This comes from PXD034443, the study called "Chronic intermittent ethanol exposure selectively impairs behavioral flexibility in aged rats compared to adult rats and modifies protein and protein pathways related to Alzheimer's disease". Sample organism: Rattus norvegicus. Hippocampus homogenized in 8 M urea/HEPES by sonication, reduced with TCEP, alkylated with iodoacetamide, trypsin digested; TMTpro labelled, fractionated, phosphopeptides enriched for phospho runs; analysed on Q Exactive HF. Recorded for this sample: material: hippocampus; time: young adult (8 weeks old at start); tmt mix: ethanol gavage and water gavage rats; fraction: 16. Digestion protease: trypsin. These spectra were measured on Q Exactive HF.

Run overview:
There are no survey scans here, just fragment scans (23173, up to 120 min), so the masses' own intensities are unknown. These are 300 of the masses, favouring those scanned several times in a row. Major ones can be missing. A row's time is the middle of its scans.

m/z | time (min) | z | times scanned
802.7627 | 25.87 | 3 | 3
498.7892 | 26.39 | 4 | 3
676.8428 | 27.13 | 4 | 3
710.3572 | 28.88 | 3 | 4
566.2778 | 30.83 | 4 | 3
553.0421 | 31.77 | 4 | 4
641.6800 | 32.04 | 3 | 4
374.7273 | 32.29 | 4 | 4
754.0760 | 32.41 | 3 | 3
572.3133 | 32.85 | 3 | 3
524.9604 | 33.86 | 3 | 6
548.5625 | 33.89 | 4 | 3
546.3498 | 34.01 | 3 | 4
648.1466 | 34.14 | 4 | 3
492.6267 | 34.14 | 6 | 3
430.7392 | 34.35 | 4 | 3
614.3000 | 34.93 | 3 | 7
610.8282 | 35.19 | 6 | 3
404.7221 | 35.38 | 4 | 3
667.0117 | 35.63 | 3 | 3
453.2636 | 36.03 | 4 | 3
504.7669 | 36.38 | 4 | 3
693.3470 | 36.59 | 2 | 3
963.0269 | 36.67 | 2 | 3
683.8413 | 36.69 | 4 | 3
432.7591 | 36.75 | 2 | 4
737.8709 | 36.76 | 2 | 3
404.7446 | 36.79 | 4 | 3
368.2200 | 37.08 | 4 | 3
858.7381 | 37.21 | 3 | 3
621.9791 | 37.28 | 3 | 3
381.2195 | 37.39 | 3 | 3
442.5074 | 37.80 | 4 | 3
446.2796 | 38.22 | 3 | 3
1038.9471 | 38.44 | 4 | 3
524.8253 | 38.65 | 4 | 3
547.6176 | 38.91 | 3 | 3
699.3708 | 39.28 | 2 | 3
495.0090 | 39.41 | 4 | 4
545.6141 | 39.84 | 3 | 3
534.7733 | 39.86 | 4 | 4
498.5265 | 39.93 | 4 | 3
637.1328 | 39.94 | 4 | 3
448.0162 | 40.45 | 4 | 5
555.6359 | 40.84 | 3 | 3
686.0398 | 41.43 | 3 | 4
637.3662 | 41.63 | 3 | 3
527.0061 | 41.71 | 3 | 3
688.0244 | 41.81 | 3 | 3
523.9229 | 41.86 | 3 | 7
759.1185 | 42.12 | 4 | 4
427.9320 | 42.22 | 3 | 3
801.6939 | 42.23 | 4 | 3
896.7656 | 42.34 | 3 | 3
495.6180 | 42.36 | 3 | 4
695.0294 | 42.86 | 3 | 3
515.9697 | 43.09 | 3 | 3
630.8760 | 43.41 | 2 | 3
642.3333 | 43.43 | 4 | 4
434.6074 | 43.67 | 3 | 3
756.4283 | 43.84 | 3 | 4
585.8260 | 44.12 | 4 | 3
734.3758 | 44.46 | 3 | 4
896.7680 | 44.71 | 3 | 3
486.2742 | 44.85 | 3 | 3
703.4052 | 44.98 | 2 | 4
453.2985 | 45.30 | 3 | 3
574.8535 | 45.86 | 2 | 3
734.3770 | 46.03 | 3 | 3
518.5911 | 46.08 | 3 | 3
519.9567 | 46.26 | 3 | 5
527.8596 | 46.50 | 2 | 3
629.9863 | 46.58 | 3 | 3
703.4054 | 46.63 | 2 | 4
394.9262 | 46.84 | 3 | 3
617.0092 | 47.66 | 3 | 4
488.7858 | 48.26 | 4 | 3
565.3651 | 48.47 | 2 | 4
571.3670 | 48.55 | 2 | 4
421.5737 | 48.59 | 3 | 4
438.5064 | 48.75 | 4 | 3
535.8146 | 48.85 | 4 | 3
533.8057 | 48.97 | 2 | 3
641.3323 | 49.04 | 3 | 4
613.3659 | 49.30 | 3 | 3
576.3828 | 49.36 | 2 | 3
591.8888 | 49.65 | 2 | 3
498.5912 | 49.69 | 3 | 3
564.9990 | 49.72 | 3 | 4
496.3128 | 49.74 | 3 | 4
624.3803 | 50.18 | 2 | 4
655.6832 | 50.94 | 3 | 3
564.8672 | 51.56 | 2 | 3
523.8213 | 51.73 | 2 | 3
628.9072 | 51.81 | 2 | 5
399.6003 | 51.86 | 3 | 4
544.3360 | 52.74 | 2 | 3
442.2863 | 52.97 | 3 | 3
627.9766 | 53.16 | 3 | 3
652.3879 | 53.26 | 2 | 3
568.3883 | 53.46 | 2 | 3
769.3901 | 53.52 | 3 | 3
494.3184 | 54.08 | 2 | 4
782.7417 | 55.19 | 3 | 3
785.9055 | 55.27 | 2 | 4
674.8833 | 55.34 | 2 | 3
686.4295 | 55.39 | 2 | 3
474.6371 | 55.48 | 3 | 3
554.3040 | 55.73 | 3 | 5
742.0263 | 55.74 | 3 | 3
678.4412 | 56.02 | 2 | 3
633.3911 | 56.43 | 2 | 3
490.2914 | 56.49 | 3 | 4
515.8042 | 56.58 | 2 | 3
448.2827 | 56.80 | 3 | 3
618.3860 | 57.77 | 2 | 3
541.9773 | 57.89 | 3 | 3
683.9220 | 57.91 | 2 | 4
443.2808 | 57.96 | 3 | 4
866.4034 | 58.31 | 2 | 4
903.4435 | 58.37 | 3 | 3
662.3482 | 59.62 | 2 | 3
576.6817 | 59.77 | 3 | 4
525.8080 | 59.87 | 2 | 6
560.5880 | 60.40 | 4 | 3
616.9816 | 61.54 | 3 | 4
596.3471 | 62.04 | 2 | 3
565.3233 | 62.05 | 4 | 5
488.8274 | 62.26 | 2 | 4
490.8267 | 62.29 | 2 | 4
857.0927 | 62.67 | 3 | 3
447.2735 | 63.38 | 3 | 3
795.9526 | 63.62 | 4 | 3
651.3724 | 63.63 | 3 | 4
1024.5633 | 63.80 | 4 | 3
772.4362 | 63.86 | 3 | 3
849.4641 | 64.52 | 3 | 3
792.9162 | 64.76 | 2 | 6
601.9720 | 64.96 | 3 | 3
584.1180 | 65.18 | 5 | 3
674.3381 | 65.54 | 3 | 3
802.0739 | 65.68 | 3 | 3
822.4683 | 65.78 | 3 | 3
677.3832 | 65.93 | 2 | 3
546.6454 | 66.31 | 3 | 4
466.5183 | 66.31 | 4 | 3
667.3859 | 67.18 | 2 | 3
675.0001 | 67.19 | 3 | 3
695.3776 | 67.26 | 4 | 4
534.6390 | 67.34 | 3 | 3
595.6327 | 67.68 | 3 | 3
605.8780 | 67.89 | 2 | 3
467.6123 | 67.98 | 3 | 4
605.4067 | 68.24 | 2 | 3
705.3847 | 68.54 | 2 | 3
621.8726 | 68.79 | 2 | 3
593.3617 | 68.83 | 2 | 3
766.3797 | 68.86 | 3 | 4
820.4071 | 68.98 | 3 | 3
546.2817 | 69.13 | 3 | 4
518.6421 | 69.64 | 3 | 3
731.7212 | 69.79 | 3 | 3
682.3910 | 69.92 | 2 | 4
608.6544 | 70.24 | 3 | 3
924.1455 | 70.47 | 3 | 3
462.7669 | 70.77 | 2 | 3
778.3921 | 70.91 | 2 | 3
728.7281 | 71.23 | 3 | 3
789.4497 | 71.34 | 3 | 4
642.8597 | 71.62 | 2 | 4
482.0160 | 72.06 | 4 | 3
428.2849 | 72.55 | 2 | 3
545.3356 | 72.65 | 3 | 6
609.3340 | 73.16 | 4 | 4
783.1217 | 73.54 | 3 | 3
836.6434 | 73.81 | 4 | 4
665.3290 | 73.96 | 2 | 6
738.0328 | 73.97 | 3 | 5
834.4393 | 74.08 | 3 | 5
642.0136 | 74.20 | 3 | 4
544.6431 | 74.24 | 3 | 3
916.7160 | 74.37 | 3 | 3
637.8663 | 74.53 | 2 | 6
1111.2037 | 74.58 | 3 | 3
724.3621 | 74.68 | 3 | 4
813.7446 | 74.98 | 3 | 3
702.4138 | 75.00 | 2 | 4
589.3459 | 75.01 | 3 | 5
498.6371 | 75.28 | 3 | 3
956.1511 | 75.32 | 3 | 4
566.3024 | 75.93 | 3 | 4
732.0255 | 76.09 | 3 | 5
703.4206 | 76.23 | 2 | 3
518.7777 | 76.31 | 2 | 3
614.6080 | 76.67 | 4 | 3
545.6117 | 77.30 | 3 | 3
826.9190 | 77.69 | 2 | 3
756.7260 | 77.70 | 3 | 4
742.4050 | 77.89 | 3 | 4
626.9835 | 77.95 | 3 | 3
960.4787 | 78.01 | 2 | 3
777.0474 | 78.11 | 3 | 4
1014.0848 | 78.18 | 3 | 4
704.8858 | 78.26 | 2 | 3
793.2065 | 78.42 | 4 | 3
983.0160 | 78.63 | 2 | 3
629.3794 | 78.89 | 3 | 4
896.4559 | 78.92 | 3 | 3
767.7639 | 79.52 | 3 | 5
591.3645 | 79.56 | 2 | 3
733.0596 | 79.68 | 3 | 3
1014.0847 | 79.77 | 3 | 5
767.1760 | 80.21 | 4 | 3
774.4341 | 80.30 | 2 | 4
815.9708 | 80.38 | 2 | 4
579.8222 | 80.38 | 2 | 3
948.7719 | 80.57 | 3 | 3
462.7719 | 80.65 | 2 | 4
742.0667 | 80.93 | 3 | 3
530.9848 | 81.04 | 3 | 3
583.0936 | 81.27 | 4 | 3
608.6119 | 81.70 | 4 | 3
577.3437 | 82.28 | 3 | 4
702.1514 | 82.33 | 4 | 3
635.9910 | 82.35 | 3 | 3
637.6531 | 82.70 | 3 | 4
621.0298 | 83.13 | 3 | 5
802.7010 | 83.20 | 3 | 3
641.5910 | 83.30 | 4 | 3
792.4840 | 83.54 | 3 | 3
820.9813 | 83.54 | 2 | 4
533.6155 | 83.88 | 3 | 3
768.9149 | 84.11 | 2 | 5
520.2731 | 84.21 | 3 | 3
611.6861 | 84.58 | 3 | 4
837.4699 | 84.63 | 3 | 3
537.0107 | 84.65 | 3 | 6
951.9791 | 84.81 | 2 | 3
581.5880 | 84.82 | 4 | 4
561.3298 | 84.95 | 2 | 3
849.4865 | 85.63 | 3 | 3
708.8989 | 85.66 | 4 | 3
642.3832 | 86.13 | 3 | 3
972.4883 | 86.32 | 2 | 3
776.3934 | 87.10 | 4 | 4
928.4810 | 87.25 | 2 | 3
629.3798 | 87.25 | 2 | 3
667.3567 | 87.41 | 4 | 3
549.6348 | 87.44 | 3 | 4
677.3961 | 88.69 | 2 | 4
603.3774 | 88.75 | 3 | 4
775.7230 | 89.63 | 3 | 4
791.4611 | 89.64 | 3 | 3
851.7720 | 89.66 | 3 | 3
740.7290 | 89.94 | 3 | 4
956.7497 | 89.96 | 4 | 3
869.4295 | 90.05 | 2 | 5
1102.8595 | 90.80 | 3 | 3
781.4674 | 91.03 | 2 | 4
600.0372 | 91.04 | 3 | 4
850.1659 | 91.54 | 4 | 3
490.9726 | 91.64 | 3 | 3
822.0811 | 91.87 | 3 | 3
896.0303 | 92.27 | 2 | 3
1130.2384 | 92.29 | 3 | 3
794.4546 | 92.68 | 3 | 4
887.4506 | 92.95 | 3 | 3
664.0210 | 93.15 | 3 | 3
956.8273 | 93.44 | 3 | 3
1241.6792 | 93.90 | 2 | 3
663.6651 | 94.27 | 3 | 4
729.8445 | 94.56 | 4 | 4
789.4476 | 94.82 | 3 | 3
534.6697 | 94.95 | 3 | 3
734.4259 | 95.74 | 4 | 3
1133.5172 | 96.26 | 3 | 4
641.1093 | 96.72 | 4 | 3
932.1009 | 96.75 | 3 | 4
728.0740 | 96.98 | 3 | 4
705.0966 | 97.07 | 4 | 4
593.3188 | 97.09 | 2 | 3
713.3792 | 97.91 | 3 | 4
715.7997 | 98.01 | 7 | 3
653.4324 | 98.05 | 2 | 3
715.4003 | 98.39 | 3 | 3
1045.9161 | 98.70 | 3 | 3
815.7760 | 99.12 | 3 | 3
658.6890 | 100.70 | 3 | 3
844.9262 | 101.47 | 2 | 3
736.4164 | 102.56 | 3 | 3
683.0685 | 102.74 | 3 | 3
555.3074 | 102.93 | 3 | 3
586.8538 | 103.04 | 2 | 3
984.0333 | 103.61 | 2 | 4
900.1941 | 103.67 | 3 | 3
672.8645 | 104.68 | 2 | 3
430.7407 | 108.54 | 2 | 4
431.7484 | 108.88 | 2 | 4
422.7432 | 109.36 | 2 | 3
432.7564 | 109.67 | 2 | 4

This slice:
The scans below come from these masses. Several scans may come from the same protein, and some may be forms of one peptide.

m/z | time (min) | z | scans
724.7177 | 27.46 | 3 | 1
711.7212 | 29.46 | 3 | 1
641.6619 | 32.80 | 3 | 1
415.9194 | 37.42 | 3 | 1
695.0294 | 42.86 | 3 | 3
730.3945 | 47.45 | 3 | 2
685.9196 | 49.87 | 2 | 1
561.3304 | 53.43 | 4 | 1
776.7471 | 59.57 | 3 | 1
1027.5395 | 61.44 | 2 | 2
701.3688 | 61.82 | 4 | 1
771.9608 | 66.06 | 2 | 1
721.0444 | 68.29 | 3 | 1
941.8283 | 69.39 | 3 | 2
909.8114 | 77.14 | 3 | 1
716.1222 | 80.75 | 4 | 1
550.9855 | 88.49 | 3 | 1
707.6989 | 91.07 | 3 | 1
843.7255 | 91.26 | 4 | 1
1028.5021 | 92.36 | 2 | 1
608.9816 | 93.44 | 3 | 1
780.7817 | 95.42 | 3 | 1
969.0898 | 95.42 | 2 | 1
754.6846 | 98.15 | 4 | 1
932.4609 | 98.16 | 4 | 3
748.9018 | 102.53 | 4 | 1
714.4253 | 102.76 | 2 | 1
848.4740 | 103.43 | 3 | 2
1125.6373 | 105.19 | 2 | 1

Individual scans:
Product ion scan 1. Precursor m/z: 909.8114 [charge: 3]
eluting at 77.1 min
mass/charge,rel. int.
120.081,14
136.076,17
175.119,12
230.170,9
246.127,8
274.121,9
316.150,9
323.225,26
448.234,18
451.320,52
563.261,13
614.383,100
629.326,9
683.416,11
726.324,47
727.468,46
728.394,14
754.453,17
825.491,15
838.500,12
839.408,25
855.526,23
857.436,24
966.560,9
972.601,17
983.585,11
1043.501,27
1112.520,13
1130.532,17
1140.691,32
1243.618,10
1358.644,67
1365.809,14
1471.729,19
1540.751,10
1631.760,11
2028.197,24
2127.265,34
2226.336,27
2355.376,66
Sequence: ITREEVEGESLDLC[Carbamidomethyl]LQQLYK[TMTpro] 99%
From: Protein phosphatase 1E (Ppm1e, Q80Z30)
Interpreted peaks: y1 = 451.320, y2 = 614.383, y3 = 727.468, y4 = 855.526, y5 = 983.585, b5 = 629.326, b6 = 728.394, b7 = 857.436, b9 = 1043.501, b10 = 1130.532, b11 = 1243.618, b12 = 1358.644, b13 = 1471.729, b14 = 1631.760, y4-NH3 = 838.500, y5-NH3 = 966.560, b10-H2O = 1112.520, int(LC[Carbamidomethyl]-CO) = 246.127, int(LC[Carbamidomethyl]) = 274.121, int(SLD) = 316.150, immonium Y = 136.076

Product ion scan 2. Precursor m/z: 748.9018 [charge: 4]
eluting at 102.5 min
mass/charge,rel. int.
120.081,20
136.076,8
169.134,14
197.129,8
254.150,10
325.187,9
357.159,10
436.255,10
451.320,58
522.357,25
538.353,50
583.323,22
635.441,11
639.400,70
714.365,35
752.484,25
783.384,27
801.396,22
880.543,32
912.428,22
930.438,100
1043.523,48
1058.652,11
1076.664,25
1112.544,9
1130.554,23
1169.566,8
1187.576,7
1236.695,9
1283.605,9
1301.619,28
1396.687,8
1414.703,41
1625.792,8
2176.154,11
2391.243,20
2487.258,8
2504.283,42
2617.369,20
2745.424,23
Sequence: unidentified

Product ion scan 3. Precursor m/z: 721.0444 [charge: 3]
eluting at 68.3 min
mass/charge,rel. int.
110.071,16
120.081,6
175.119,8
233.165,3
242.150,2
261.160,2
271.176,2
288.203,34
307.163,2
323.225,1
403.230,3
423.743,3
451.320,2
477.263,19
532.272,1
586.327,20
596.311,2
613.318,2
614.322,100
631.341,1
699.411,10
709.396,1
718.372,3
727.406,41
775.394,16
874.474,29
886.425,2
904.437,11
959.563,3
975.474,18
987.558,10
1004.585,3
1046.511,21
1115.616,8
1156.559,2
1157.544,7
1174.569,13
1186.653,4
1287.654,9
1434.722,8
Sequence: [TMTpro]-GDHIFLQAAEGSVEDIR 99%
From: Signal-induced proliferation-associated 1 like 3 (Sipa1l3, F1LYG2)
Interpreted peaks: y1 = 175.119, y2 = 288.203, y3 = 403.230, y4 = 532.272, y5 = 631.341, y6 = 718.372, y7 = 775.394, y8 = 904.437, y9 = 975.474, y10 = 1046.511, y11 = 1174.569, y12 = 1287.654, y13 = 1434.722, b2 = 477.263, b3 = 614.322, b4 = 727.406, b5 = 874.474, b6 = 987.558, b7 = 1115.616, b8 = 1186.653, y2-NH3 = 271.176, y8-H2O = 886.425, y11-H2O = 1156.559, y11-NH3 = 1157.544, b3-H2O = 596.311, b4-H2O = 709.396, a3 = 586.327, a4 = 699.411, a6 = 959.563, int(IF-CO) = 233.165, int(LQ) = 242.150, int(IF) = 261.160, immonium H = 110.071, immonium F = 120.081

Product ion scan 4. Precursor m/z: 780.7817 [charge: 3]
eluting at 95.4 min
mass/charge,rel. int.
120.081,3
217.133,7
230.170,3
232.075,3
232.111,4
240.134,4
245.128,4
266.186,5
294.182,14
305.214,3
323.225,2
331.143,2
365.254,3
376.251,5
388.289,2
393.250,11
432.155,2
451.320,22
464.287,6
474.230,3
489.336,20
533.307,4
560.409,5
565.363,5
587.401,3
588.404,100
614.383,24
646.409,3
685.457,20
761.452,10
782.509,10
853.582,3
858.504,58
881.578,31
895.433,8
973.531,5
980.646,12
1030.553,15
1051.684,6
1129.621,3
Sequence: [TMTpro]-ALVPPVVAC[Carbamidomethyl]VGDPFYK[TMTpro] 99%
From: Cullin-associated NEDD8-dissociated protein 1 (Cand1, P97536)
Interpreted peaks: y1 = 451.320, y2 = 614.383, y3 = 761.452, y4 = 858.504, y5 = 973.531, y6 = 1030.553, y7 = 1129.621, b1 = 376.251, b2 = 489.336, b3 = 588.404, b4 = 685.457, b5 = 782.509, b6 = 881.578, b7 = 980.646, b8 = 1051.684, a3 = 560.409, a6 = 853.582, int(PF-CO) = 217.133, int(AC[Carbamidomethyl]) = 232.075, int(PF) = 245.128, int(VPP) = 294.182, int(VAC[Carbamidomethyl]) = 331.143, int(VPPV) = 393.250, int(C[Carbamidomethyl]VGD) = 432.155, int(PPVVA) = 464.287, immonium F = 120.081, cleaved tag = 305.214

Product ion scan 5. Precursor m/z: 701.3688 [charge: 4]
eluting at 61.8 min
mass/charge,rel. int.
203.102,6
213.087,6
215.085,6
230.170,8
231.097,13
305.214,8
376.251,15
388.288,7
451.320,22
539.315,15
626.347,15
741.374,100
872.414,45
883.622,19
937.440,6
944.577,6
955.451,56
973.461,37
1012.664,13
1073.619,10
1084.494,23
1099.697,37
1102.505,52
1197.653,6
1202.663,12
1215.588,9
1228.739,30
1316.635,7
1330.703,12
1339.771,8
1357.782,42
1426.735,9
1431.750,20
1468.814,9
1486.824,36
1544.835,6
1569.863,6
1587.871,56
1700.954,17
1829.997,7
Sequence: [TMTpro]-AYSDMTELTEEESEK[TMTpro]K[TMTpro] 99%
From: Regulator of microtubule dynamics protein 3 (Rmdn3, Q66H15)
Interpreted peaks: y1 = 451.320, y2 = 883.622, y3 = 1012.664, y4 = 1099.697, y5 = 1228.739, y6 = 1357.782, y7 = 1486.824, y8 = 1587.871, y9 = 1700.954, y10 = 1829.997, b1 = 376.251, b2 = 539.315, b3 = 626.347, b4 = 741.374, b5 = 872.414, b6 = 973.461, b7 = 1102.505, b8 = 1215.588, b9 = 1316.635, y6-H2O = 1339.771, y7-H2O = 1468.814, y8-H2O = 1569.863, b6-H2O = 955.451, b7-H2O = 1084.494, int(TE-CO) = 203.102, int(TE-H2O) = 213.087, int(TE) = 231.097, cleaved tag = 305.214

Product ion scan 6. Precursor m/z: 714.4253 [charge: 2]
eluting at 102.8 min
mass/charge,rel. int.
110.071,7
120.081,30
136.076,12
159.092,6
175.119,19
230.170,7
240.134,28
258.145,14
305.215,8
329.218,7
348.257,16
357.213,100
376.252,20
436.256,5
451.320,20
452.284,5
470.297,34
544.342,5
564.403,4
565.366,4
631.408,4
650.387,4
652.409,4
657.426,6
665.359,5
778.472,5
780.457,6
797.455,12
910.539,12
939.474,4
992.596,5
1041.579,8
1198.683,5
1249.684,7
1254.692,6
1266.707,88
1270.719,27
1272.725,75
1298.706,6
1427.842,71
Sequence: [TMTpro]-MLTFLMLVR 90%
From: Cullin-associated NEDD8-dissociated protein 1 (Cand1, P97536)
Interpreted peaks: y1 = 175.119, y6 = 778.472, y8 = 992.596, b1 = 436.256, b3 = 650.387, b4 = 797.455, b5 = 910.539, b6 = 1041.579, p = 1427.842, immonium F = 120.081, cleaved tag = 305.215

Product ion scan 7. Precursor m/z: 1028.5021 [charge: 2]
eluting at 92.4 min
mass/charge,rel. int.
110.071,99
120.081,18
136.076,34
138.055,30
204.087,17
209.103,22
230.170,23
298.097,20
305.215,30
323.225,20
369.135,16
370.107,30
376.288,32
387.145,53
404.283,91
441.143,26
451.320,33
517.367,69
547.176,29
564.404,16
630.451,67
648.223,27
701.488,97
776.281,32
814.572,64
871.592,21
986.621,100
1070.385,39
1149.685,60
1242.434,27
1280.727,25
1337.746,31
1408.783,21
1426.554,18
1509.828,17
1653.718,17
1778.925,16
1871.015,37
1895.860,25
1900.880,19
Sequence: [TMTpro]-VILALGDYMGATC[Carbamidomethyl]HAC[Carbamidomethyl] 99%
From: Eukaryotic initiation factor 4A-II (Eif4a2, Q5RKI1)
Interpreted peaks: y3 = 387.145, y4 = 547.176, y5 = 648.223, y7 = 776.281, y9 = 1070.385, y11 = 1242.434, y13 = 1426.554, b1 = 404.283, b2 = 517.367, b3 = 630.451, b4 = 701.488, b5 = 814.572, b6 = 871.592, b7 = 986.621, b8 = 1149.685, b9 = 1280.727, b10 = 1337.746, b11 = 1408.783, b12 = 1509.828, y3-H2O = 369.135, a1 = 376.288, int(HA) = 209.103, int(C[Carbamidomethyl]H) = 298.097, immonium H = 110.071, immonium Y = 136.076, cleaved tag = 305.215

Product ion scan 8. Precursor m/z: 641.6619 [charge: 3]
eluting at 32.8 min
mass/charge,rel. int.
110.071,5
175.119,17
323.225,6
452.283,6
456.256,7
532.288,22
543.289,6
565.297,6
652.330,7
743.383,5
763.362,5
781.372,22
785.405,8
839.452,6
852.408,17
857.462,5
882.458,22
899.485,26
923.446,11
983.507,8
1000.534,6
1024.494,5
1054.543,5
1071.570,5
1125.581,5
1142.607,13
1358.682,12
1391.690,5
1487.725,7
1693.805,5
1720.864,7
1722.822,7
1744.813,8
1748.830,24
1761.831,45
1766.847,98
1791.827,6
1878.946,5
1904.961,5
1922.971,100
Sequence: [TMTpro]-MESEAATPGGRPPYR 99%
From: Signal-induced proliferation-associated 1 like 3 (Sipa1l3, F1LYG2)
Interpreted peaks: y1 = 175.119, y4 = 532.288, y8 = 899.485, y9 = 1000.534, y10 = 1071.570, y11 = 1142.607, y13 = 1358.682, y14 = 1487.725, b2 = 565.297, b3 = 652.330, b4 = 781.372, b5 = 852.408, b6 = 923.446, b7 = 1024.494, b11 = 1391.690, y7-NH3 = 785.405, y8-NH3 = 882.458, y9-NH3 = 983.507, y10-NH3 = 1054.543, y11-NH3 = 1125.581, b4-H2O = 763.362, p = 1922.971

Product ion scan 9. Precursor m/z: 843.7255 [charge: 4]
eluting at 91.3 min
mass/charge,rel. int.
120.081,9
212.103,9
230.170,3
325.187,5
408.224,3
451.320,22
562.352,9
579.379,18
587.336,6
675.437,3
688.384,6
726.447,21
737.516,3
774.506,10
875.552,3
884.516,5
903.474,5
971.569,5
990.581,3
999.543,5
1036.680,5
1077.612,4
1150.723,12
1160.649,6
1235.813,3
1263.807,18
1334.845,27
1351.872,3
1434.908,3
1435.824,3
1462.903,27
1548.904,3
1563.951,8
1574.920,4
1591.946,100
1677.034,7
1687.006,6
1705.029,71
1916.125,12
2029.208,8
Sequence: [TMTpro]-K[TMTpro]WLNLAQELPNITNEDSAFQK[TMTpro] 99%
From: Regulator of microtubule dynamics protein 3 (Rmdn3, Q66H15)
Interpreted peaks: y1 = 451.320, y2 = 579.379, y3 = 726.447, y5 = 884.516, y6 = 999.543, b1 = 737.516, b3 = 1036.680, b4 = 1150.723, b5 = 1263.807, b6 = 1334.845, b7 = 1462.903, b8 = 1591.946, b9 = 1705.029, b11 = 1916.125, b12 = 2029.208, y2-NH3 = 562.352, b8-NH3 = 1574.920, b9-H2O = 1687.006, a5 = 1235.813, a7 = 1434.908, a8 = 1563.951, a9 = 1677.034, int(PN) = 212.103, int(LPN) = 325.187, immonium F = 120.081

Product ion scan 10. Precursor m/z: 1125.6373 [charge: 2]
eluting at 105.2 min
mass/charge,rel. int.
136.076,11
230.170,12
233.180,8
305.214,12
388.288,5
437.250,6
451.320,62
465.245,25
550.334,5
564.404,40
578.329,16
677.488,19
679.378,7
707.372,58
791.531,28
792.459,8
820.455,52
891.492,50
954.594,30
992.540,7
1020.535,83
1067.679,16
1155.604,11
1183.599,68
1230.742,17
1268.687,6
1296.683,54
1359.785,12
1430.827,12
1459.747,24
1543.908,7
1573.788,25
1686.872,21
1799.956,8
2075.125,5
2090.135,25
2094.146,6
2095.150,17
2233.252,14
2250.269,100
Sequence: [TMTpro]-C[Carbamidomethyl]LELAEYLYNIIK[TMTpro] 99%
From: Glutamate decarboxylase 2 (Gad2, Q05683)
Interpreted peaks: y1 = 451.320, y2 = 564.404, y3 = 677.488, y4 = 791.531, y5 = 954.594, y6 = 1067.679, y7 = 1230.742, y8 = 1359.785, y9 = 1430.827, y10 = 1543.908, b1 = 465.245, b2 = 578.329, b3 = 707.372, b4 = 820.455, b5 = 891.492, b6 = 1020.535, b7 = 1183.599, b8 = 1296.683, b9 = 1459.747, b10 = 1573.788, b11 = 1686.872, b12 = 1799.956, a1 = 437.250, a2 = 550.334, a3 = 679.378, a4 = 792.459, a6 = 992.540, a7 = 1155.604, a8 = 1268.687, p = 2250.269, immonium Y = 136.076, cleaved tag = 305.214

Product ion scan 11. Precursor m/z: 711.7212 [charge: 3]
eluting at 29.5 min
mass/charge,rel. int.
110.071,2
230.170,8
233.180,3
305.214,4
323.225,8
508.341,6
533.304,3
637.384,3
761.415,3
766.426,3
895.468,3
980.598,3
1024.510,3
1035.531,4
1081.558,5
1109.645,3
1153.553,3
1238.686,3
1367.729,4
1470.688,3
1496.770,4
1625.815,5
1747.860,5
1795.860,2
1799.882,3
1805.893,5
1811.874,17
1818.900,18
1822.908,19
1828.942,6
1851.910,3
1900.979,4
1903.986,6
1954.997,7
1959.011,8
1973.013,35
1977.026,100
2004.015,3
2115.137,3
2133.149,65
Sequence: [TMTpro]-GGK[TMTpro]EEEEEEGK[TMTpro] 90%
From: Secretogranin-1 (Chgb, O35314)
Interpreted peaks: y2 = 508.341, y3 = 637.384, y4 = 766.426, y5 = 895.468, y6 = 1024.510, y7 = 1153.553, b4 = 980.598, b5 = 1109.645, b6 = 1238.686, b7 = 1367.729, b8 = 1496.770, b9 = 1625.815, p = 2133.149, cleaved tag = 305.214

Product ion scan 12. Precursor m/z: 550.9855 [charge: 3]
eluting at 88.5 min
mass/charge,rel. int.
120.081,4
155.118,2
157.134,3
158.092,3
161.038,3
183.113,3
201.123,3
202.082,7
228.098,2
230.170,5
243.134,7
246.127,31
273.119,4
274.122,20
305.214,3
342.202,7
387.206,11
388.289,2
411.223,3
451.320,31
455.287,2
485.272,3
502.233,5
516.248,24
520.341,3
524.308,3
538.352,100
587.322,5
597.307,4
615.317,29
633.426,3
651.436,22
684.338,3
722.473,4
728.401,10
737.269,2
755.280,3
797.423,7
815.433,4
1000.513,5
Sequence: C[Carbamidomethyl]IIEVLSNALSK[TMTpro] 99%
From: Secretogranin-1 (Chgb, O35314)
Interpreted peaks: y1 = 451.320, y2 = 538.352, y3 = 651.436, y4 = 722.473, b2 = 274.122, b3 = 387.206, b4 = 516.248, b5 = 615.317, b6 = 728.401, b7 = 815.433, b9 = 1000.513, y2-H2O = 520.341, y3-H2O = 633.426, b5-H2O = 597.307, b7-H2O = 797.423, a2 = 246.127, a5 = 587.322, int(LS-H2O) = 183.113, int(LS) = 201.123, int(SN) = 202.082, int(IE) = 243.134, int(SNA) = 273.119, int(IEV) = 342.202, int(IIEV) = 455.287, cleaved tag = 305.214

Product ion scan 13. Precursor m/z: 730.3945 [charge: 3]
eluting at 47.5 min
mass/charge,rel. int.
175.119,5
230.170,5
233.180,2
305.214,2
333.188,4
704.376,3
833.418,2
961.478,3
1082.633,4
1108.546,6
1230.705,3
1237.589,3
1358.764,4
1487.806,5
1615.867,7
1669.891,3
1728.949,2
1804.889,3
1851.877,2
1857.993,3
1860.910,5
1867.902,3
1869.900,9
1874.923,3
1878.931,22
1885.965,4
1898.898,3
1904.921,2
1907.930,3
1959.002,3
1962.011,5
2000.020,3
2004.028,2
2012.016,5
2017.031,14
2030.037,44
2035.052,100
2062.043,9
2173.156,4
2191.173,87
Sequence: [TMTpro]-SEK[TMTpro]EFQEQLESAR 90%
From: Methylcrotonoyl-CoA carboxylase subunit alpha, mitochondrial (Mccc1, Q5I0C3)
Interpreted peaks: y1 = 175.119, y3 = 333.188, b4 = 1082.633, cleaved tag = 305.214

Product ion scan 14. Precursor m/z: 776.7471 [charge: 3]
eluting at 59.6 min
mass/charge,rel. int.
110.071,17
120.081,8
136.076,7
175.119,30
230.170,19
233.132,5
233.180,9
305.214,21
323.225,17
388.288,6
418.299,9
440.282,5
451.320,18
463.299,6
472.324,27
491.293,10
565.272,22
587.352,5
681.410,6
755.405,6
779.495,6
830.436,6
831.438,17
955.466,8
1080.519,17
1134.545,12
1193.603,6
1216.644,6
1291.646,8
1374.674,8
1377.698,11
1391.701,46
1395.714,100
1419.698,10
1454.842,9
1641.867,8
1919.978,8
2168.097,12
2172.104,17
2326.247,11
Sequence: [TMTpro]-WWYDK[TMTpro]GEC[Carbamidomethyl]GSK[TMTpro] 90%
From: a variant or close relative of Glutamate receptor 1 (Gria1, P19490)
Interpreted peaks: y1 = 451.320, y4 = 755.405, b1 = 491.293, b4 = 955.466, a1 = 463.299, immonium Y = 136.076, cleaved tag = 305.214

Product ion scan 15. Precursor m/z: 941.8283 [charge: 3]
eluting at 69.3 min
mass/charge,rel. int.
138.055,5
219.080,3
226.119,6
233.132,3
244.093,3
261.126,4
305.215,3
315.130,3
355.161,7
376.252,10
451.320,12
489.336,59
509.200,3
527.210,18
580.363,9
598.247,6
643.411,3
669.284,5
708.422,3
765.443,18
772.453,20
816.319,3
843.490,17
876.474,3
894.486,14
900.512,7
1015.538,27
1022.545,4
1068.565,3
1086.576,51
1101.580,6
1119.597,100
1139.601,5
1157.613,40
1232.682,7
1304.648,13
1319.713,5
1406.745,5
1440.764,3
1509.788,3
Sequence: [TMTpro]-AIPGEAGDAAM[Oxidation]LSSLPQEGQEK[TMTpro] 99%
From: Regulator of microtubule dynamics protein 3 (Rmdn3, Q66H15)
Interpreted peaks: y1 = 451.320, y2 = 580.363, y3 = 708.422, y4 = 765.443, y5 = 894.486, y6 = 1022.545, y7 = 1119.597, y8 = 1232.682, y9 = 1319.713, y10 = 1406.745, b1 = 376.252, b2 = 489.336, b4 = 643.411, b5 = 772.453, b6 = 843.490, b7 = 900.512, b8 = 1015.538, b9 = 1086.576, b10 = 1157.613, b11 = 1304.648, y5-H2O = 876.474, y7-H2O = 1101.580, b9-H2O = 1068.565, b10-H2O = 1139.601, b13-CH4SO = 1440.764, int(AM[Oxidation]) = 219.080, int(PQ) = 226.119, int(M[Oxidation]L-CO) = 233.132, int(AGD) = 244.093, int(M[Oxidation]L) = 261.126, int(QEG) = 315.130, int(PQE) = 355.161, int(PGEAGD) = 527.210, int(PQEGQE) = 669.284, cleaved tag = 305.215

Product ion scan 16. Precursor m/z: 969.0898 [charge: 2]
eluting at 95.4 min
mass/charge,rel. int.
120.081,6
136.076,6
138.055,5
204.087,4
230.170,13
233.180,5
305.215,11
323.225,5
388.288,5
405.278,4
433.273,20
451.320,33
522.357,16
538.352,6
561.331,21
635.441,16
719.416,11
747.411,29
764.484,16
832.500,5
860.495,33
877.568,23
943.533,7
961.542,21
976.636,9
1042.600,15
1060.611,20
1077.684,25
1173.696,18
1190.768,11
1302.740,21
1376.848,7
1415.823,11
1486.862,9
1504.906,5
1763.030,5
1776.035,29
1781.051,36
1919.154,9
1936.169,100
Sequence: [TMTpro]-QQWITVLELAK[TMTpro] 99%
From: Oxysterol-binding protein (Osbp2, D3ZHG4)
Interpreted peaks: y1 = 451.320, y2 = 522.357, y3 = 635.441, y4 = 764.484, y5 = 877.568, y6 = 976.636, y7 = 1077.684, y8 = 1190.768, y9 = 1376.848, y10 = 1504.906, b1 = 433.273, b2 = 561.331, b3 = 747.411, b4 = 860.495, b5 = 961.542, b6 = 1060.611, b7 = 1173.696, b8 = 1302.740, b9 = 1415.823, b10 = 1486.862, b5-H2O = 943.533, b6-H2O = 1042.600, a1 = 405.278, a3 = 719.416, a4 = 832.500, cleaved tag = 305.215

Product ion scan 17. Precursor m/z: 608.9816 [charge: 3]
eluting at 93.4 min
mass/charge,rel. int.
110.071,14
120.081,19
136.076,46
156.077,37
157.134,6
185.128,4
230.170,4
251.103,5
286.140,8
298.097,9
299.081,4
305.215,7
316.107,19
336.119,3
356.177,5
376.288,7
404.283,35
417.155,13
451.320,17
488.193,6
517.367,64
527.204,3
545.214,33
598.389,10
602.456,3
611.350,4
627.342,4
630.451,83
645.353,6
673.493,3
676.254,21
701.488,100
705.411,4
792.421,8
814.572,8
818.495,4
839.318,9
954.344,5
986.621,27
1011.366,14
Compared with scan 7, the neutral mass is about 231.07 Da lighter. The peaks in common include that scan's b1, b2, b3, b4, b5 and b7. Moved by the same mass: that scan's y3 to 156.077 (y1 here), y4 to 316.107 (y2 here), y5 to 417.155 (y3 here), y7 to 545.214 (y5 here), y9 to 839.318 (y7 here).
Sequence: [TMTpro]-VILALGDYMGATC[Carbamidomethyl]H 99%
From: Eukaryotic initiation factor 4A-II (Eif4a2, Q5RKI1)
Interpreted peaks: y1 = 156.077, y2 = 316.107, y3 = 417.155, y4 = 488.193, y5 = 545.214, y6 = 676.254, y7 = 839.318, y8 = 954.344, y9 = 1011.366, b1 = 404.283, b2 = 517.367, b3 = 630.451, b4 = 701.488, b5 = 814.572, b7 = 986.621, y2-H2O = 298.097, y5-H2O = 527.204, a1 = 376.288, a3 = 602.456, a4 = 673.493, int(LA-CO) = 157.134, int(LA) = 185.128, int(LGD) = 286.140, int(GDY) = 336.119, immonium H = 110.071, immonium Y = 136.076, cleaved tag = 305.215

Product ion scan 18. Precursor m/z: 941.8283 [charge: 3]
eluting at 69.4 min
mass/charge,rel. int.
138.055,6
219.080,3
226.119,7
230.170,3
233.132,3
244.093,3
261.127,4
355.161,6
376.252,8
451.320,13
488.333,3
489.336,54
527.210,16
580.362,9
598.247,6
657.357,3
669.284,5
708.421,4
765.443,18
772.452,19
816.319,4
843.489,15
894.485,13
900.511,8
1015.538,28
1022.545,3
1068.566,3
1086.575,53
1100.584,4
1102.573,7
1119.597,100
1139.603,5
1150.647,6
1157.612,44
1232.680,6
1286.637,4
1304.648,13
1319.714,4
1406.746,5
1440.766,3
Same precursor as scan 15 and at about the same time. Shared peaks include that scan's y3, y4, y5, y6, y7, y8, y9 and y10.
Sequence: [TMTpro]-AIPGEAGDAAM[Oxidation]LSSLPQEGQEK[TMTpro] 99%
From: Regulator of microtubule dynamics protein 3 (Rmdn3, Q66H15)
Interpreted peaks: y1 = 451.320, y2 = 580.362, y3 = 708.421, y4 = 765.443, y5 = 894.485, y6 = 1022.545, y7 = 1119.597, y8 = 1232.680, y9 = 1319.714, y10 = 1406.746, b1 = 376.252, b2 = 489.336, b5 = 772.452, b6 = 843.489, b7 = 900.511, b8 = 1015.538, b9 = 1086.575, b10 = 1157.612, b11 = 1304.648, y7-NH3 = 1102.573, b9-H2O = 1068.566, b10-H2O = 1139.603, b11-H2O = 1286.637, b13-CH4SO = 1440.766, int(AM[Oxidation]) = 219.080, int(PQ) = 226.119, int(M[Oxidation]L-CO) = 233.132, int(AGD) = 244.093, int(M[Oxidation]L) = 261.127, int(PQE) = 355.161, int(PGEAGD) = 527.210, int(PQEGQE) = 669.284

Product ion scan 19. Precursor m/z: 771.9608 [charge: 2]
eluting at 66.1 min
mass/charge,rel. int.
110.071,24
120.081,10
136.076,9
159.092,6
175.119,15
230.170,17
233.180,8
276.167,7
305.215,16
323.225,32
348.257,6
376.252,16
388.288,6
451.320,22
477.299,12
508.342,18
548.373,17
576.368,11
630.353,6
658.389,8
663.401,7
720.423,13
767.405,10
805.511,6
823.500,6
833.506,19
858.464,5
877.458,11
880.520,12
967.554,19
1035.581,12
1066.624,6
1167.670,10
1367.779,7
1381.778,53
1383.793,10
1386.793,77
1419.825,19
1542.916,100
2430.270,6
Sequence: [TMTpro]-ATVSGLW[Oxidation]GK[TMTpro] 90%
From: Hemoglobin subunit beta-2 (P11517) (or a close relative)
Interpreted peaks: y1 = 451.320, y2 = 508.342, y4 = 823.500, y5 = 880.520, y6 = 967.554, y7 = 1066.624, y8 = 1167.670, b1 = 376.252, b2 = 477.299, b3 = 576.368, b4 = 663.401, b5 = 720.423, b6 = 833.506, b7 = 1035.581, a1 = 348.257, a3 = 548.373, a6 = 805.511, p = 1542.916, immonium W = 159.092, cleaved tag = 305.215

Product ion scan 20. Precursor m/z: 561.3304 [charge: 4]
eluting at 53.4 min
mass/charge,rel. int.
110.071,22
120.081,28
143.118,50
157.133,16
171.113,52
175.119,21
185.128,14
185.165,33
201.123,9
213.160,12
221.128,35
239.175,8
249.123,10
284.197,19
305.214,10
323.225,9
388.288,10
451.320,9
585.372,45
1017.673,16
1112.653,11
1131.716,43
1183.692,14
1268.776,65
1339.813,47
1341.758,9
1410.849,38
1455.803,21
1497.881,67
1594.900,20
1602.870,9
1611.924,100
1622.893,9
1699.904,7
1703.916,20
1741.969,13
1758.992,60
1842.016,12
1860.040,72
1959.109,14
Sequence: VALVTFNSAAHNK[TMTpro]PSLIR 99%
From: Cullin-associated NEDD8-dissociated protein 1 (Cand1, P97536)
Interpreted peaks: y1 = 175.119, y5 = 585.372, y6 = 1017.673, y7 = 1131.716, y8 = 1268.776, y9 = 1339.813, y10 = 1410.849, y11 = 1497.881, y12 = 1611.924, y13 = 1758.992, y14 = 1860.040, y15 = 1959.109, b2 = 171.113, b3 = 284.197, b15 = 1842.016, y12-NH3 = 1594.900, y13-NH3 = 1741.969, a2 = 143.118, int(AL-CO) = 157.133, int(AL) = 185.128, int(LV-CO) = 185.165, int(VT) = 201.123, int(LV) = 213.160, int(TF-CO) = 221.128, int(TF) = 249.123, immonium H = 110.071, immonium F = 120.081, cleaved tag = 305.214

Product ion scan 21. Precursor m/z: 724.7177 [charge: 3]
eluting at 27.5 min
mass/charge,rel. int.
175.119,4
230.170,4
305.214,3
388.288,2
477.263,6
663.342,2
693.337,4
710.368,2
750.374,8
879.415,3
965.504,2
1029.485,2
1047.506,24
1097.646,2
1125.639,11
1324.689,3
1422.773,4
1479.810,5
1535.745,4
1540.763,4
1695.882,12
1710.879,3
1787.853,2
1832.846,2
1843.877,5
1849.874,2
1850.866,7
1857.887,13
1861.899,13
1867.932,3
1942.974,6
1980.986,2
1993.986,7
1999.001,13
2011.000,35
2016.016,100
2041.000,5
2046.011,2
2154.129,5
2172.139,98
Sequence: [TMTpro]-GDSEK[TMTpro]PAESGGSVTSR 99%
From: Glutamate decarboxylase 2 (Gad2, Q05683)
Interpreted peaks: y1 = 175.119, y7 = 663.342, y8 = 750.374, y9 = 879.415, y11 = 1047.506, y12 = 1479.810, y14 = 1695.882, b2 = 477.263, b4 = 693.337, b5 = 1125.639, b8 = 1422.773, b12 = 1710.879, b15-NH3 = 1980.986, a5 = 1097.646, p = 2172.139, cleaved tag = 305.214

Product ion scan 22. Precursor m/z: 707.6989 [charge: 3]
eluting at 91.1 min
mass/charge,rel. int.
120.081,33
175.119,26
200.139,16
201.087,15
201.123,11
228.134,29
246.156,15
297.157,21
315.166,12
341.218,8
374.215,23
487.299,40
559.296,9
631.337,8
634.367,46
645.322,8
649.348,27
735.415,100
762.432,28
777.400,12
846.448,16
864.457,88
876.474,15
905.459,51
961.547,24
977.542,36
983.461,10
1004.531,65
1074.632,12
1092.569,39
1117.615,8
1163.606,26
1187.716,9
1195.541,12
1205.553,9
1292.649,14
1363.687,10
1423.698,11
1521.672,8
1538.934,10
Sequence: INSVSSGLAEADLETFLQAR 99%
From: Citramalyl-CoA lyase, mitochondrial (Clybl, Q5I0K3)
Interpreted peaks: y1 = 175.119, y2 = 246.156, y3 = 374.215, y4 = 487.299, y5 = 634.367, y6 = 735.415, y7 = 864.457, y8 = 977.542, y9 = 1092.569, y10 = 1163.606, y11 = 1292.649, y12 = 1363.687, b2 = 228.134, b3 = 315.166, b7 = 645.322, y7-H2O = 846.448, b3-H2O = 297.157, a2 = 200.139, int(AE) = 201.087, immonium F = 120.081

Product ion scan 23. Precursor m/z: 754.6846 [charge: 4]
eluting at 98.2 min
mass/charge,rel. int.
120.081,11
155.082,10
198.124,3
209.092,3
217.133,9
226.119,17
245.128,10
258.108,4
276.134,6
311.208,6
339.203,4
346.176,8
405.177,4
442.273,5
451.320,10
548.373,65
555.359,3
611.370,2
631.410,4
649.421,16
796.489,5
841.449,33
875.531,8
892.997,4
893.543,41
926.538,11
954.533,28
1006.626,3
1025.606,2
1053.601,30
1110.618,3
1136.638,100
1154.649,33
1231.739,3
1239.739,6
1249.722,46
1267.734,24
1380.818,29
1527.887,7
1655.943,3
Sequence: [TMTpro]-HIGNDIVTIIFQEPGALPFTPK[TMTpro] 99%
From: Signal-induced proliferation-associated 1 like 3 (Sipa1l3, F1LYG2)
Interpreted peaks: y1 = 451.320, y2 = 548.373, y3 = 649.421, y4 = 796.489, y5 = 893.543, y6 = 1006.626, y9 = 1231.739, b1 = 442.273, b2 = 555.359, b5 = 841.449, b6 = 954.533, b7 = 1053.601, b8 = 1154.649, b9 = 1267.734, b10 = 1380.818, b11 = 1527.887, b12 = 1655.943, b13++ = 892.997, b18++ = 1110.618, y3-H2O = 631.410, y5-H2O = 875.531, b8-H2O = 1136.638, b9-H2O = 1249.722, a6 = 926.538, a7 = 1025.606, a9 = 1239.739, int(PG) = 155.082, int(PF-CO) = 217.133, int(PGA) = 226.119, int(PF) = 245.128, int(QE) = 258.108, int(FQ) = 276.134, int(PGAL) = 339.203, int(PFT) = 346.176, int(FQE) = 405.177, immonium F = 120.081

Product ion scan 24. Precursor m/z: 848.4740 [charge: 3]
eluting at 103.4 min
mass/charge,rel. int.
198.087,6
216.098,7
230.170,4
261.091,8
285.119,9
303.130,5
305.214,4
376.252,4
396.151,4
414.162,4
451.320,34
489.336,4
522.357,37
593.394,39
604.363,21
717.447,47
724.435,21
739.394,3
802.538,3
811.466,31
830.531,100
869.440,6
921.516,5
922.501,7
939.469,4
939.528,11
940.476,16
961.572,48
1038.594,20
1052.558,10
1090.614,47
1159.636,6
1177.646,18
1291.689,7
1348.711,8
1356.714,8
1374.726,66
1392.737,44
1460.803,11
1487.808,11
Sequence: [TMTpro]-ALDLLMESNTIVQSMAAK[TMTpro] 99%
From: Glycine C-acetyltransferase (Gcat, A0ABK0M2J0)
Interpreted peaks: y1 = 451.320, y2 = 522.357, y3 = 593.394, y4 = 724.435, y5 = 811.466, y6 = 939.528, y7 = 1038.594, b1 = 376.252, b2 = 489.336, b3 = 604.363, b4 = 717.447, b5 = 830.531, b6 = 961.572, b7 = 1090.614, b8 = 1177.646, b9 = 1291.689, b10 = 1392.737, y6-H2O = 921.516, y6-NH3 = 922.501, b8-H2O = 1159.636, b10-H2O = 1374.726, b11-H2O = 1487.808, a5 = 802.538, int(NT-H2O) = 198.087, int(NT) = 216.098, int(ME) = 261.091, int(SNT-H2O) = 285.119, int(SNT) = 303.130, cleaved tag = 305.214

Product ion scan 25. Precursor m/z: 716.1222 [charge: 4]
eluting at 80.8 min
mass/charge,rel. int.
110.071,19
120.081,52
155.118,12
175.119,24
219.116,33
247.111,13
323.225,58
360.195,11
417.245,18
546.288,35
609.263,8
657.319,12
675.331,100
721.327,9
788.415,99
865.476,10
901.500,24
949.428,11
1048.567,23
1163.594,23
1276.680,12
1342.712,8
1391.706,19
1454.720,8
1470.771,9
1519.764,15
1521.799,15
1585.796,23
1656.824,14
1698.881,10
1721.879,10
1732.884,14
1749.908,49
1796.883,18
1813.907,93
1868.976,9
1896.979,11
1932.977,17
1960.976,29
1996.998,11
Sequence: [TMTpro]-M[Oxidation]VISNPAATHQDIDFLIEEIER 99%
From: Glutamate decarboxylase 2 (Gad2, Q05683)
Interpreted peaks: y1 = 175.119, y3 = 417.245, y4 = 546.288, y5 = 675.331, y6 = 788.415, y7 = 901.500, y8 = 1048.567, y9 = 1163.594, y10 = 1276.680, y11 = 1391.706, y12 = 1519.764, y13 = 1656.824, y17 = 1996.998, b5 = 865.476, b10 = 1342.712, b11 = 1470.771, b12 = 1585.796, b13 = 1698.881, b14 = 1813.907, b15 = 1960.976, y5-H2O = 657.319, b12-CH4SO = 1521.799, b14-CH4SO = 1749.908, b14-NH3 = 1796.883, b15-CH4SO = 1896.979, a15 = 1932.977, immonium H = 110.071, immonium F = 120.081

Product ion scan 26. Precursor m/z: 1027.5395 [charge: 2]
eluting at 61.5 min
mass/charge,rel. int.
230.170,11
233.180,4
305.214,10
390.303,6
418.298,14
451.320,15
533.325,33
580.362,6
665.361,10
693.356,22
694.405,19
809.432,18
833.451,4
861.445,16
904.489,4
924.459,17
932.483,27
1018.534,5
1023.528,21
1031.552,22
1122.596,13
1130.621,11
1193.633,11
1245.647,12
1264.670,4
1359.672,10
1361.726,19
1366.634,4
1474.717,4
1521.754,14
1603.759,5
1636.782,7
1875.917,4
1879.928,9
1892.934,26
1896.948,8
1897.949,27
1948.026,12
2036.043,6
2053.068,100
Sequence: [TMTpro]-LDC[Carbamidomethyl]PAAVVDDNEK[TMTpro] 99%
From: Nuclear receptor interacting protein 3 (Nrip3, D4A2K5)
Interpreted peaks: y1 = 451.320, y2 = 580.362, y3 = 694.405, y4 = 809.432, y5 = 924.459, y6 = 1023.528, y7 = 1122.596, y8 = 1193.633, y9 = 1264.670, y10 = 1361.726, y11 = 1521.754, y12 = 1636.782, b1 = 418.298, b2 = 533.325, b3 = 693.356, b5 = 861.445, b6 = 932.483, b7 = 1031.552, b8 = 1130.621, b9 = 1245.647, b11 = 1474.717, b12 = 1603.759, a1 = 390.303, a3 = 665.361, a5 = 833.451, a6 = 904.489, p-H2O++ = 1018.534, cleaved tag = 305.214

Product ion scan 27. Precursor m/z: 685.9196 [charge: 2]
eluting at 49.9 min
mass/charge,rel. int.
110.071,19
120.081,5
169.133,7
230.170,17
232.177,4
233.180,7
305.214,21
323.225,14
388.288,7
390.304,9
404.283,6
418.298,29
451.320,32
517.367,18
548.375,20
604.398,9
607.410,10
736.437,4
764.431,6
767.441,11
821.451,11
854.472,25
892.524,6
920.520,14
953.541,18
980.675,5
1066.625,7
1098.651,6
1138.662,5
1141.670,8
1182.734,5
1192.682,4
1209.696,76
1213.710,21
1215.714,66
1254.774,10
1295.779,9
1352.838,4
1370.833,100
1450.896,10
Sequence: [TMTpro]-LVSC[Carbamidomethyl]GVK[TMTpro] 99%
From: Echinoderm microtubule-associated protein-like 5 (Eml5, Q6ED65)
Interpreted peaks: y1 = 451.320, y3 = 607.410, y4 = 767.441, y5 = 854.472, y6 = 953.541, b1 = 418.298, b2 = 517.367, b3 = 604.398, b4 = 764.431, b5 = 821.451, b6 = 920.520, a1 = 390.304, a4 = 736.437, a6 = 892.524, p = 1370.833, cleaved tag = 305.214

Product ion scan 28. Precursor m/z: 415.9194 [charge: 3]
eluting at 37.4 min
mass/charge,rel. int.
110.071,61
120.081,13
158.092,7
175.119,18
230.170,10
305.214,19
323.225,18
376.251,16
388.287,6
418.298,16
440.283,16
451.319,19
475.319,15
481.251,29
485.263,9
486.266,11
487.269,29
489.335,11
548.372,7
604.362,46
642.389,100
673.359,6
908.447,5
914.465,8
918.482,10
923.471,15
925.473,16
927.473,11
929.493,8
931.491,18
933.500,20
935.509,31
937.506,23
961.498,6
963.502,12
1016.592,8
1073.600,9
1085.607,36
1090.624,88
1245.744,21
Sequence: none found

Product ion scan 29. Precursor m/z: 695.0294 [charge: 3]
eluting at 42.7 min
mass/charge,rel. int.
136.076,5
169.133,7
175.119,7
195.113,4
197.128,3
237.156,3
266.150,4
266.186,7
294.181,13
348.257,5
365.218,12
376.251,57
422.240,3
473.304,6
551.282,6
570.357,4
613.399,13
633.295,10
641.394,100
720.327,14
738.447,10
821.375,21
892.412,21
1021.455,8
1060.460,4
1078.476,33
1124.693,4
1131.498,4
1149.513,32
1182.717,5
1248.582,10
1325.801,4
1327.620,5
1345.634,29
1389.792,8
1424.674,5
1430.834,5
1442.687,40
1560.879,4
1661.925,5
Sequence: [TMTpro]-APPAPPVAGEATSGNSAER 99%
From: Inner nuclear membrane protein Man1 (Lemd3, A0A8I6GK62)
Interpreted peaks: y1 = 175.119, y6 = 633.295, y7 = 720.327, y8 = 821.375, y9 = 892.412, y10 = 1021.455, y11 = 1078.476, y12 = 1149.513, y13 = 1248.582, y14 = 1345.634, y15 = 1442.687, b1 = 376.251, b2 = 473.304, b3 = 570.357, b4 = 641.394, b5 = 738.447, y11-H2O = 1060.460, y12-H2O = 1131.498, y14-H2O = 1327.620, y15-H2O = 1424.674, a1 = 348.257, a4 = 613.399, int(PV-CO) = 169.133, int(PP) = 195.113, int(PV) = 197.128, int(PPA) = 266.150, int(PPV) = 294.181, int(APPV) = 365.218, int(PPVAG) = 422.240, int(PPVAGE) = 551.282

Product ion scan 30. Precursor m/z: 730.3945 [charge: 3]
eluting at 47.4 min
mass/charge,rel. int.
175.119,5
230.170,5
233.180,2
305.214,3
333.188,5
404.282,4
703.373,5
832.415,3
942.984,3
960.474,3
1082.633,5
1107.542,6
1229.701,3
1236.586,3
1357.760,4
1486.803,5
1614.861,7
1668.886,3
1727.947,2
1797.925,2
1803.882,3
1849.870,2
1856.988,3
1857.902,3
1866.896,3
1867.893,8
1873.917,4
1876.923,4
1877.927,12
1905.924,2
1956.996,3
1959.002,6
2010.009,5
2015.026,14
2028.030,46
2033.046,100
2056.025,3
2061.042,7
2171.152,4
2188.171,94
The same precursor as scan 13 and at about the same time. Recurring here: that scan's b4, y1 and y3.
Sequence: [TMTpro]-SEK[TMTpro]EFQEQLESAR 99%
From: Methylcrotonoyl-CoA carboxylase subunit alpha, mitochondrial (Mccc1, Q5I0C3)
Interpreted peaks: y1 = 175.119, y3 = 333.188, y6 = 703.373, y7 = 832.415, y8 = 960.474, y9 = 1107.542, y10 = 1236.586, y11 = 1668.886, y12 = 1797.925, b4 = 1082.633, b5 = 1229.701, b6 = 1357.760, b7 = 1486.803, b8 = 1614.861, b9 = 1727.947, b10 = 1856.988, cleaved tag = 305.214

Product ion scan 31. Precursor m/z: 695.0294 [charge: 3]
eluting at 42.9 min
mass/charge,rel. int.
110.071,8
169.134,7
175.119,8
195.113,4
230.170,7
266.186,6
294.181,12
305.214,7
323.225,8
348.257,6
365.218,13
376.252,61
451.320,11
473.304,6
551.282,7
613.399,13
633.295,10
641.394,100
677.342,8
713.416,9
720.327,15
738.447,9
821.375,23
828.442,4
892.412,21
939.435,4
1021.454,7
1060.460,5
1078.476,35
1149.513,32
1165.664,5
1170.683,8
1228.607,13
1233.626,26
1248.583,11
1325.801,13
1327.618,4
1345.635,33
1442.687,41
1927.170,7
Same precursor as scan 29 and at about the same time. Shared peaks include that scan's y8, y9, y10, y11, y12, y13, y14 and y15.
Sequence: [TMTpro]-APPAPPVAGEATSGNSAER 99%
From: Inner nuclear membrane protein Man1 (Lemd3, A0A8I6GK62)
Interpreted peaks: y1 = 175.119, y6 = 633.295, y7 = 720.327, y8 = 821.375, y9 = 892.412, y10 = 1021.454, y11 = 1078.476, y12 = 1149.513, y13 = 1248.583, y14 = 1345.635, y15 = 1442.687, b1 = 376.252, b2 = 473.304, b4 = 641.394, b5 = 738.447, y11-H2O = 1060.460, y14-H2O = 1327.618, a1 = 348.257, a4 = 613.399, int(PP) = 195.113, int(PPV) = 294.181, int(APPV) = 365.218, int(PPVAGE) = 551.282, cleaved tag = 305.214

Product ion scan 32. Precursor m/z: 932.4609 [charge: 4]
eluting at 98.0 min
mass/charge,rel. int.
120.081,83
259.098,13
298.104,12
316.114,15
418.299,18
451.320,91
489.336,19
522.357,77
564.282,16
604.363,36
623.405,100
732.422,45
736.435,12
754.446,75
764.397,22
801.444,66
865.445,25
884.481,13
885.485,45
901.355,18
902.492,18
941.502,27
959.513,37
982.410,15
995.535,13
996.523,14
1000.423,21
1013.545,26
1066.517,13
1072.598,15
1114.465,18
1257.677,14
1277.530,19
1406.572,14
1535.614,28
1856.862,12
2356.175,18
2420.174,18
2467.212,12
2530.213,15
Sequence: [TMTpro]-LSDQC[Carbamidomethyl]TGLQGFLVFHSFGGGTGSGFTSLLM[Oxidation]ER 90%
From: Tubulin alpha-4A chain (Tuba4a, Q5XIF6)
Interpreted peaks: y4 = 564.282, y6 = 764.397, y7 = 865.445, y18 = 1856.862, y23 = 2420.174, b1 = 418.299, b7 = 1066.517, b19 = 2356.175, y7-CH4SO = 801.444, y24-H2O = 2530.213, immonium F = 120.081

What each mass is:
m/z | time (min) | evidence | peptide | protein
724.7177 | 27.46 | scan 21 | [TMTpro]-GDSEK[TMTpro]PAESGGSVTSR | Gad2
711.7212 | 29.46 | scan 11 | [TMTpro]-GGK[TMTpro]EEEEEEGK[TMTpro] | Chgb
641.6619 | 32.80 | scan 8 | [TMTpro]-MESEAATPGGRPPYR | Sipa1l3
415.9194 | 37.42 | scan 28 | unknown | -
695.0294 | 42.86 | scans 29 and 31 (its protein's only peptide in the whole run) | [TMTpro]-APPAPPVAGEATSGNSAER | Lemd3 (rests on one peptide)
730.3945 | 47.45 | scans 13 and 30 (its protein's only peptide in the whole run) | [TMTpro]-SEK[TMTpro]EFQEQLESAR | Mccc1 (rests on one peptide)
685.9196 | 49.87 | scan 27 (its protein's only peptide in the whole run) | [TMTpro]-LVSC[Carbamidomethyl]GVK[TMTpro] | Eml5 (rests on one peptide)
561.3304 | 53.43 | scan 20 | VALVTFNSAAHNK[TMTpro]PSLIR | Cand1
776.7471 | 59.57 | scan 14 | [TMTpro]-WWYDK[TMTpro]GEC[Carbamidomethyl]GSK[TMTpro] | a variant or close relative of Gria1
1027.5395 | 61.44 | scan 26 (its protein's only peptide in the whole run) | [TMTpro]-LDC[Carbamidomethyl]PAAVVDDNEK[TMTpro] | Nrip3 (rests on one peptide)
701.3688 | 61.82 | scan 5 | [TMTpro]-AYSDMTELTEEESEK[TMTpro]K[TMTpro] | Rmdn3
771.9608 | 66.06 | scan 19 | [TMTpro]-ATVSGLW[Oxidation]GK[TMTpro] | Hemoglobin subunit beta-2 (P11517) (or a close relative)
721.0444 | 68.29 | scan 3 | [TMTpro]-GDHIFLQAAEGSVEDIR | Sipa1l3
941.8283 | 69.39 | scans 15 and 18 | [TMTpro]-AIPGEAGDAAM[Oxidation]LSSLPQEGQEK[TMTpro] | Rmdn3
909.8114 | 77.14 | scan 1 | ITREEVEGESLDLC[Carbamidomethyl]LQQLYK[TMTpro] | Ppm1e
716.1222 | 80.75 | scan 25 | [TMTpro]-M[Oxidation]VISNPAATHQDIDFLIEEIER | Gad2
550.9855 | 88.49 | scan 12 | C[Carbamidomethyl]IIEVLSNALSK[TMTpro] | Chgb
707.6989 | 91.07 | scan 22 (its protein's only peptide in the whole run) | INSVSSGLAEADLETFLQAR | Clybl (rests on one peptide)
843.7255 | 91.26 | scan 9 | [TMTpro]-K[TMTpro]WLNLAQELPNITNEDSAFQK[TMTpro] | Rmdn3
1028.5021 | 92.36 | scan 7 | [TMTpro]-VILALGDYMGATC[Carbamidomethyl]HAC[Carbamidomethyl] | Eif4a2
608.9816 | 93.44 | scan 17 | [TMTpro]-VILALGDYMGATC[Carbamidomethyl]H | Eif4a2
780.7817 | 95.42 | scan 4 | [TMTpro]-ALVPPVVAC[Carbamidomethyl]VGDPFYK[TMTpro] | Cand1
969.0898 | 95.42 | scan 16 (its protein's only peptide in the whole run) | [TMTpro]-QQWITVLELAK[TMTpro] | Osbp2 (rests on one peptide)
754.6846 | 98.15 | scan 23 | [TMTpro]-HIGNDIVTIIFQEPGALPFTPK[TMTpro] | Sipa1l3
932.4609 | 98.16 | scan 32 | [TMTpro]-LSDQC[Carbamidomethyl]TGLQGFLVFHSFGGGTGSGFTSLLM[Oxidation]ER | Tuba4a
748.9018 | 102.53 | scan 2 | unknown | -
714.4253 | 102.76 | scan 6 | [TMTpro]-MLTFLMLVR | Cand1
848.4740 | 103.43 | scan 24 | [TMTpro]-ALDLLMESNTIVQSMAAK[TMTpro] | Gcat
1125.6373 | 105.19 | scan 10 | [TMTpro]-C[Carbamidomethyl]LELAEYLYNIIK[TMTpro] | Gad2

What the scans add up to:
- Scans 3, 8 and 23: 3 peptides of Signal-induced proliferation-associated 1 like 3 (Sipa1l3, F1LYG2). These scans cover residues 711-732, 927-943 and 1057-1071 of its 1776 residues.
- Scans 4, 6 and 20: 3 peptides of Cullin-associated NEDD8-dissociated protein 1 (Cand1, P97536). These scans cover residues 519-534, 1025-1042 and 1121-1129 of its 1230 residues.
- Scans 5, 9, 15 and 18: 3 peptides of Regulator of microtubule dynamics protein 3 (Rmdn3, Q66H15). These scans cover residues 68-89, 284-299 and 440-460 of its 471 residues.
- Scans 7 and 17: 2 peptides of Eukaryotic initiation factor 4A-II (Eif4a2, Q5RKI1). These scans cover residues 120-135 of its 407 residues.
- Scans 10, 21 and 25: 3 peptides of Glutamate decarboxylase 2 (Gad2, Q05683). These scans cover residues 50-65, 474-486 and 559-580 of its 585 residues.
- Scans 11 and 12: 2 peptides of Secretogranin-1 (Chgb, O35314). These scans cover residues 36-47 and 159-169 of its 675 residues.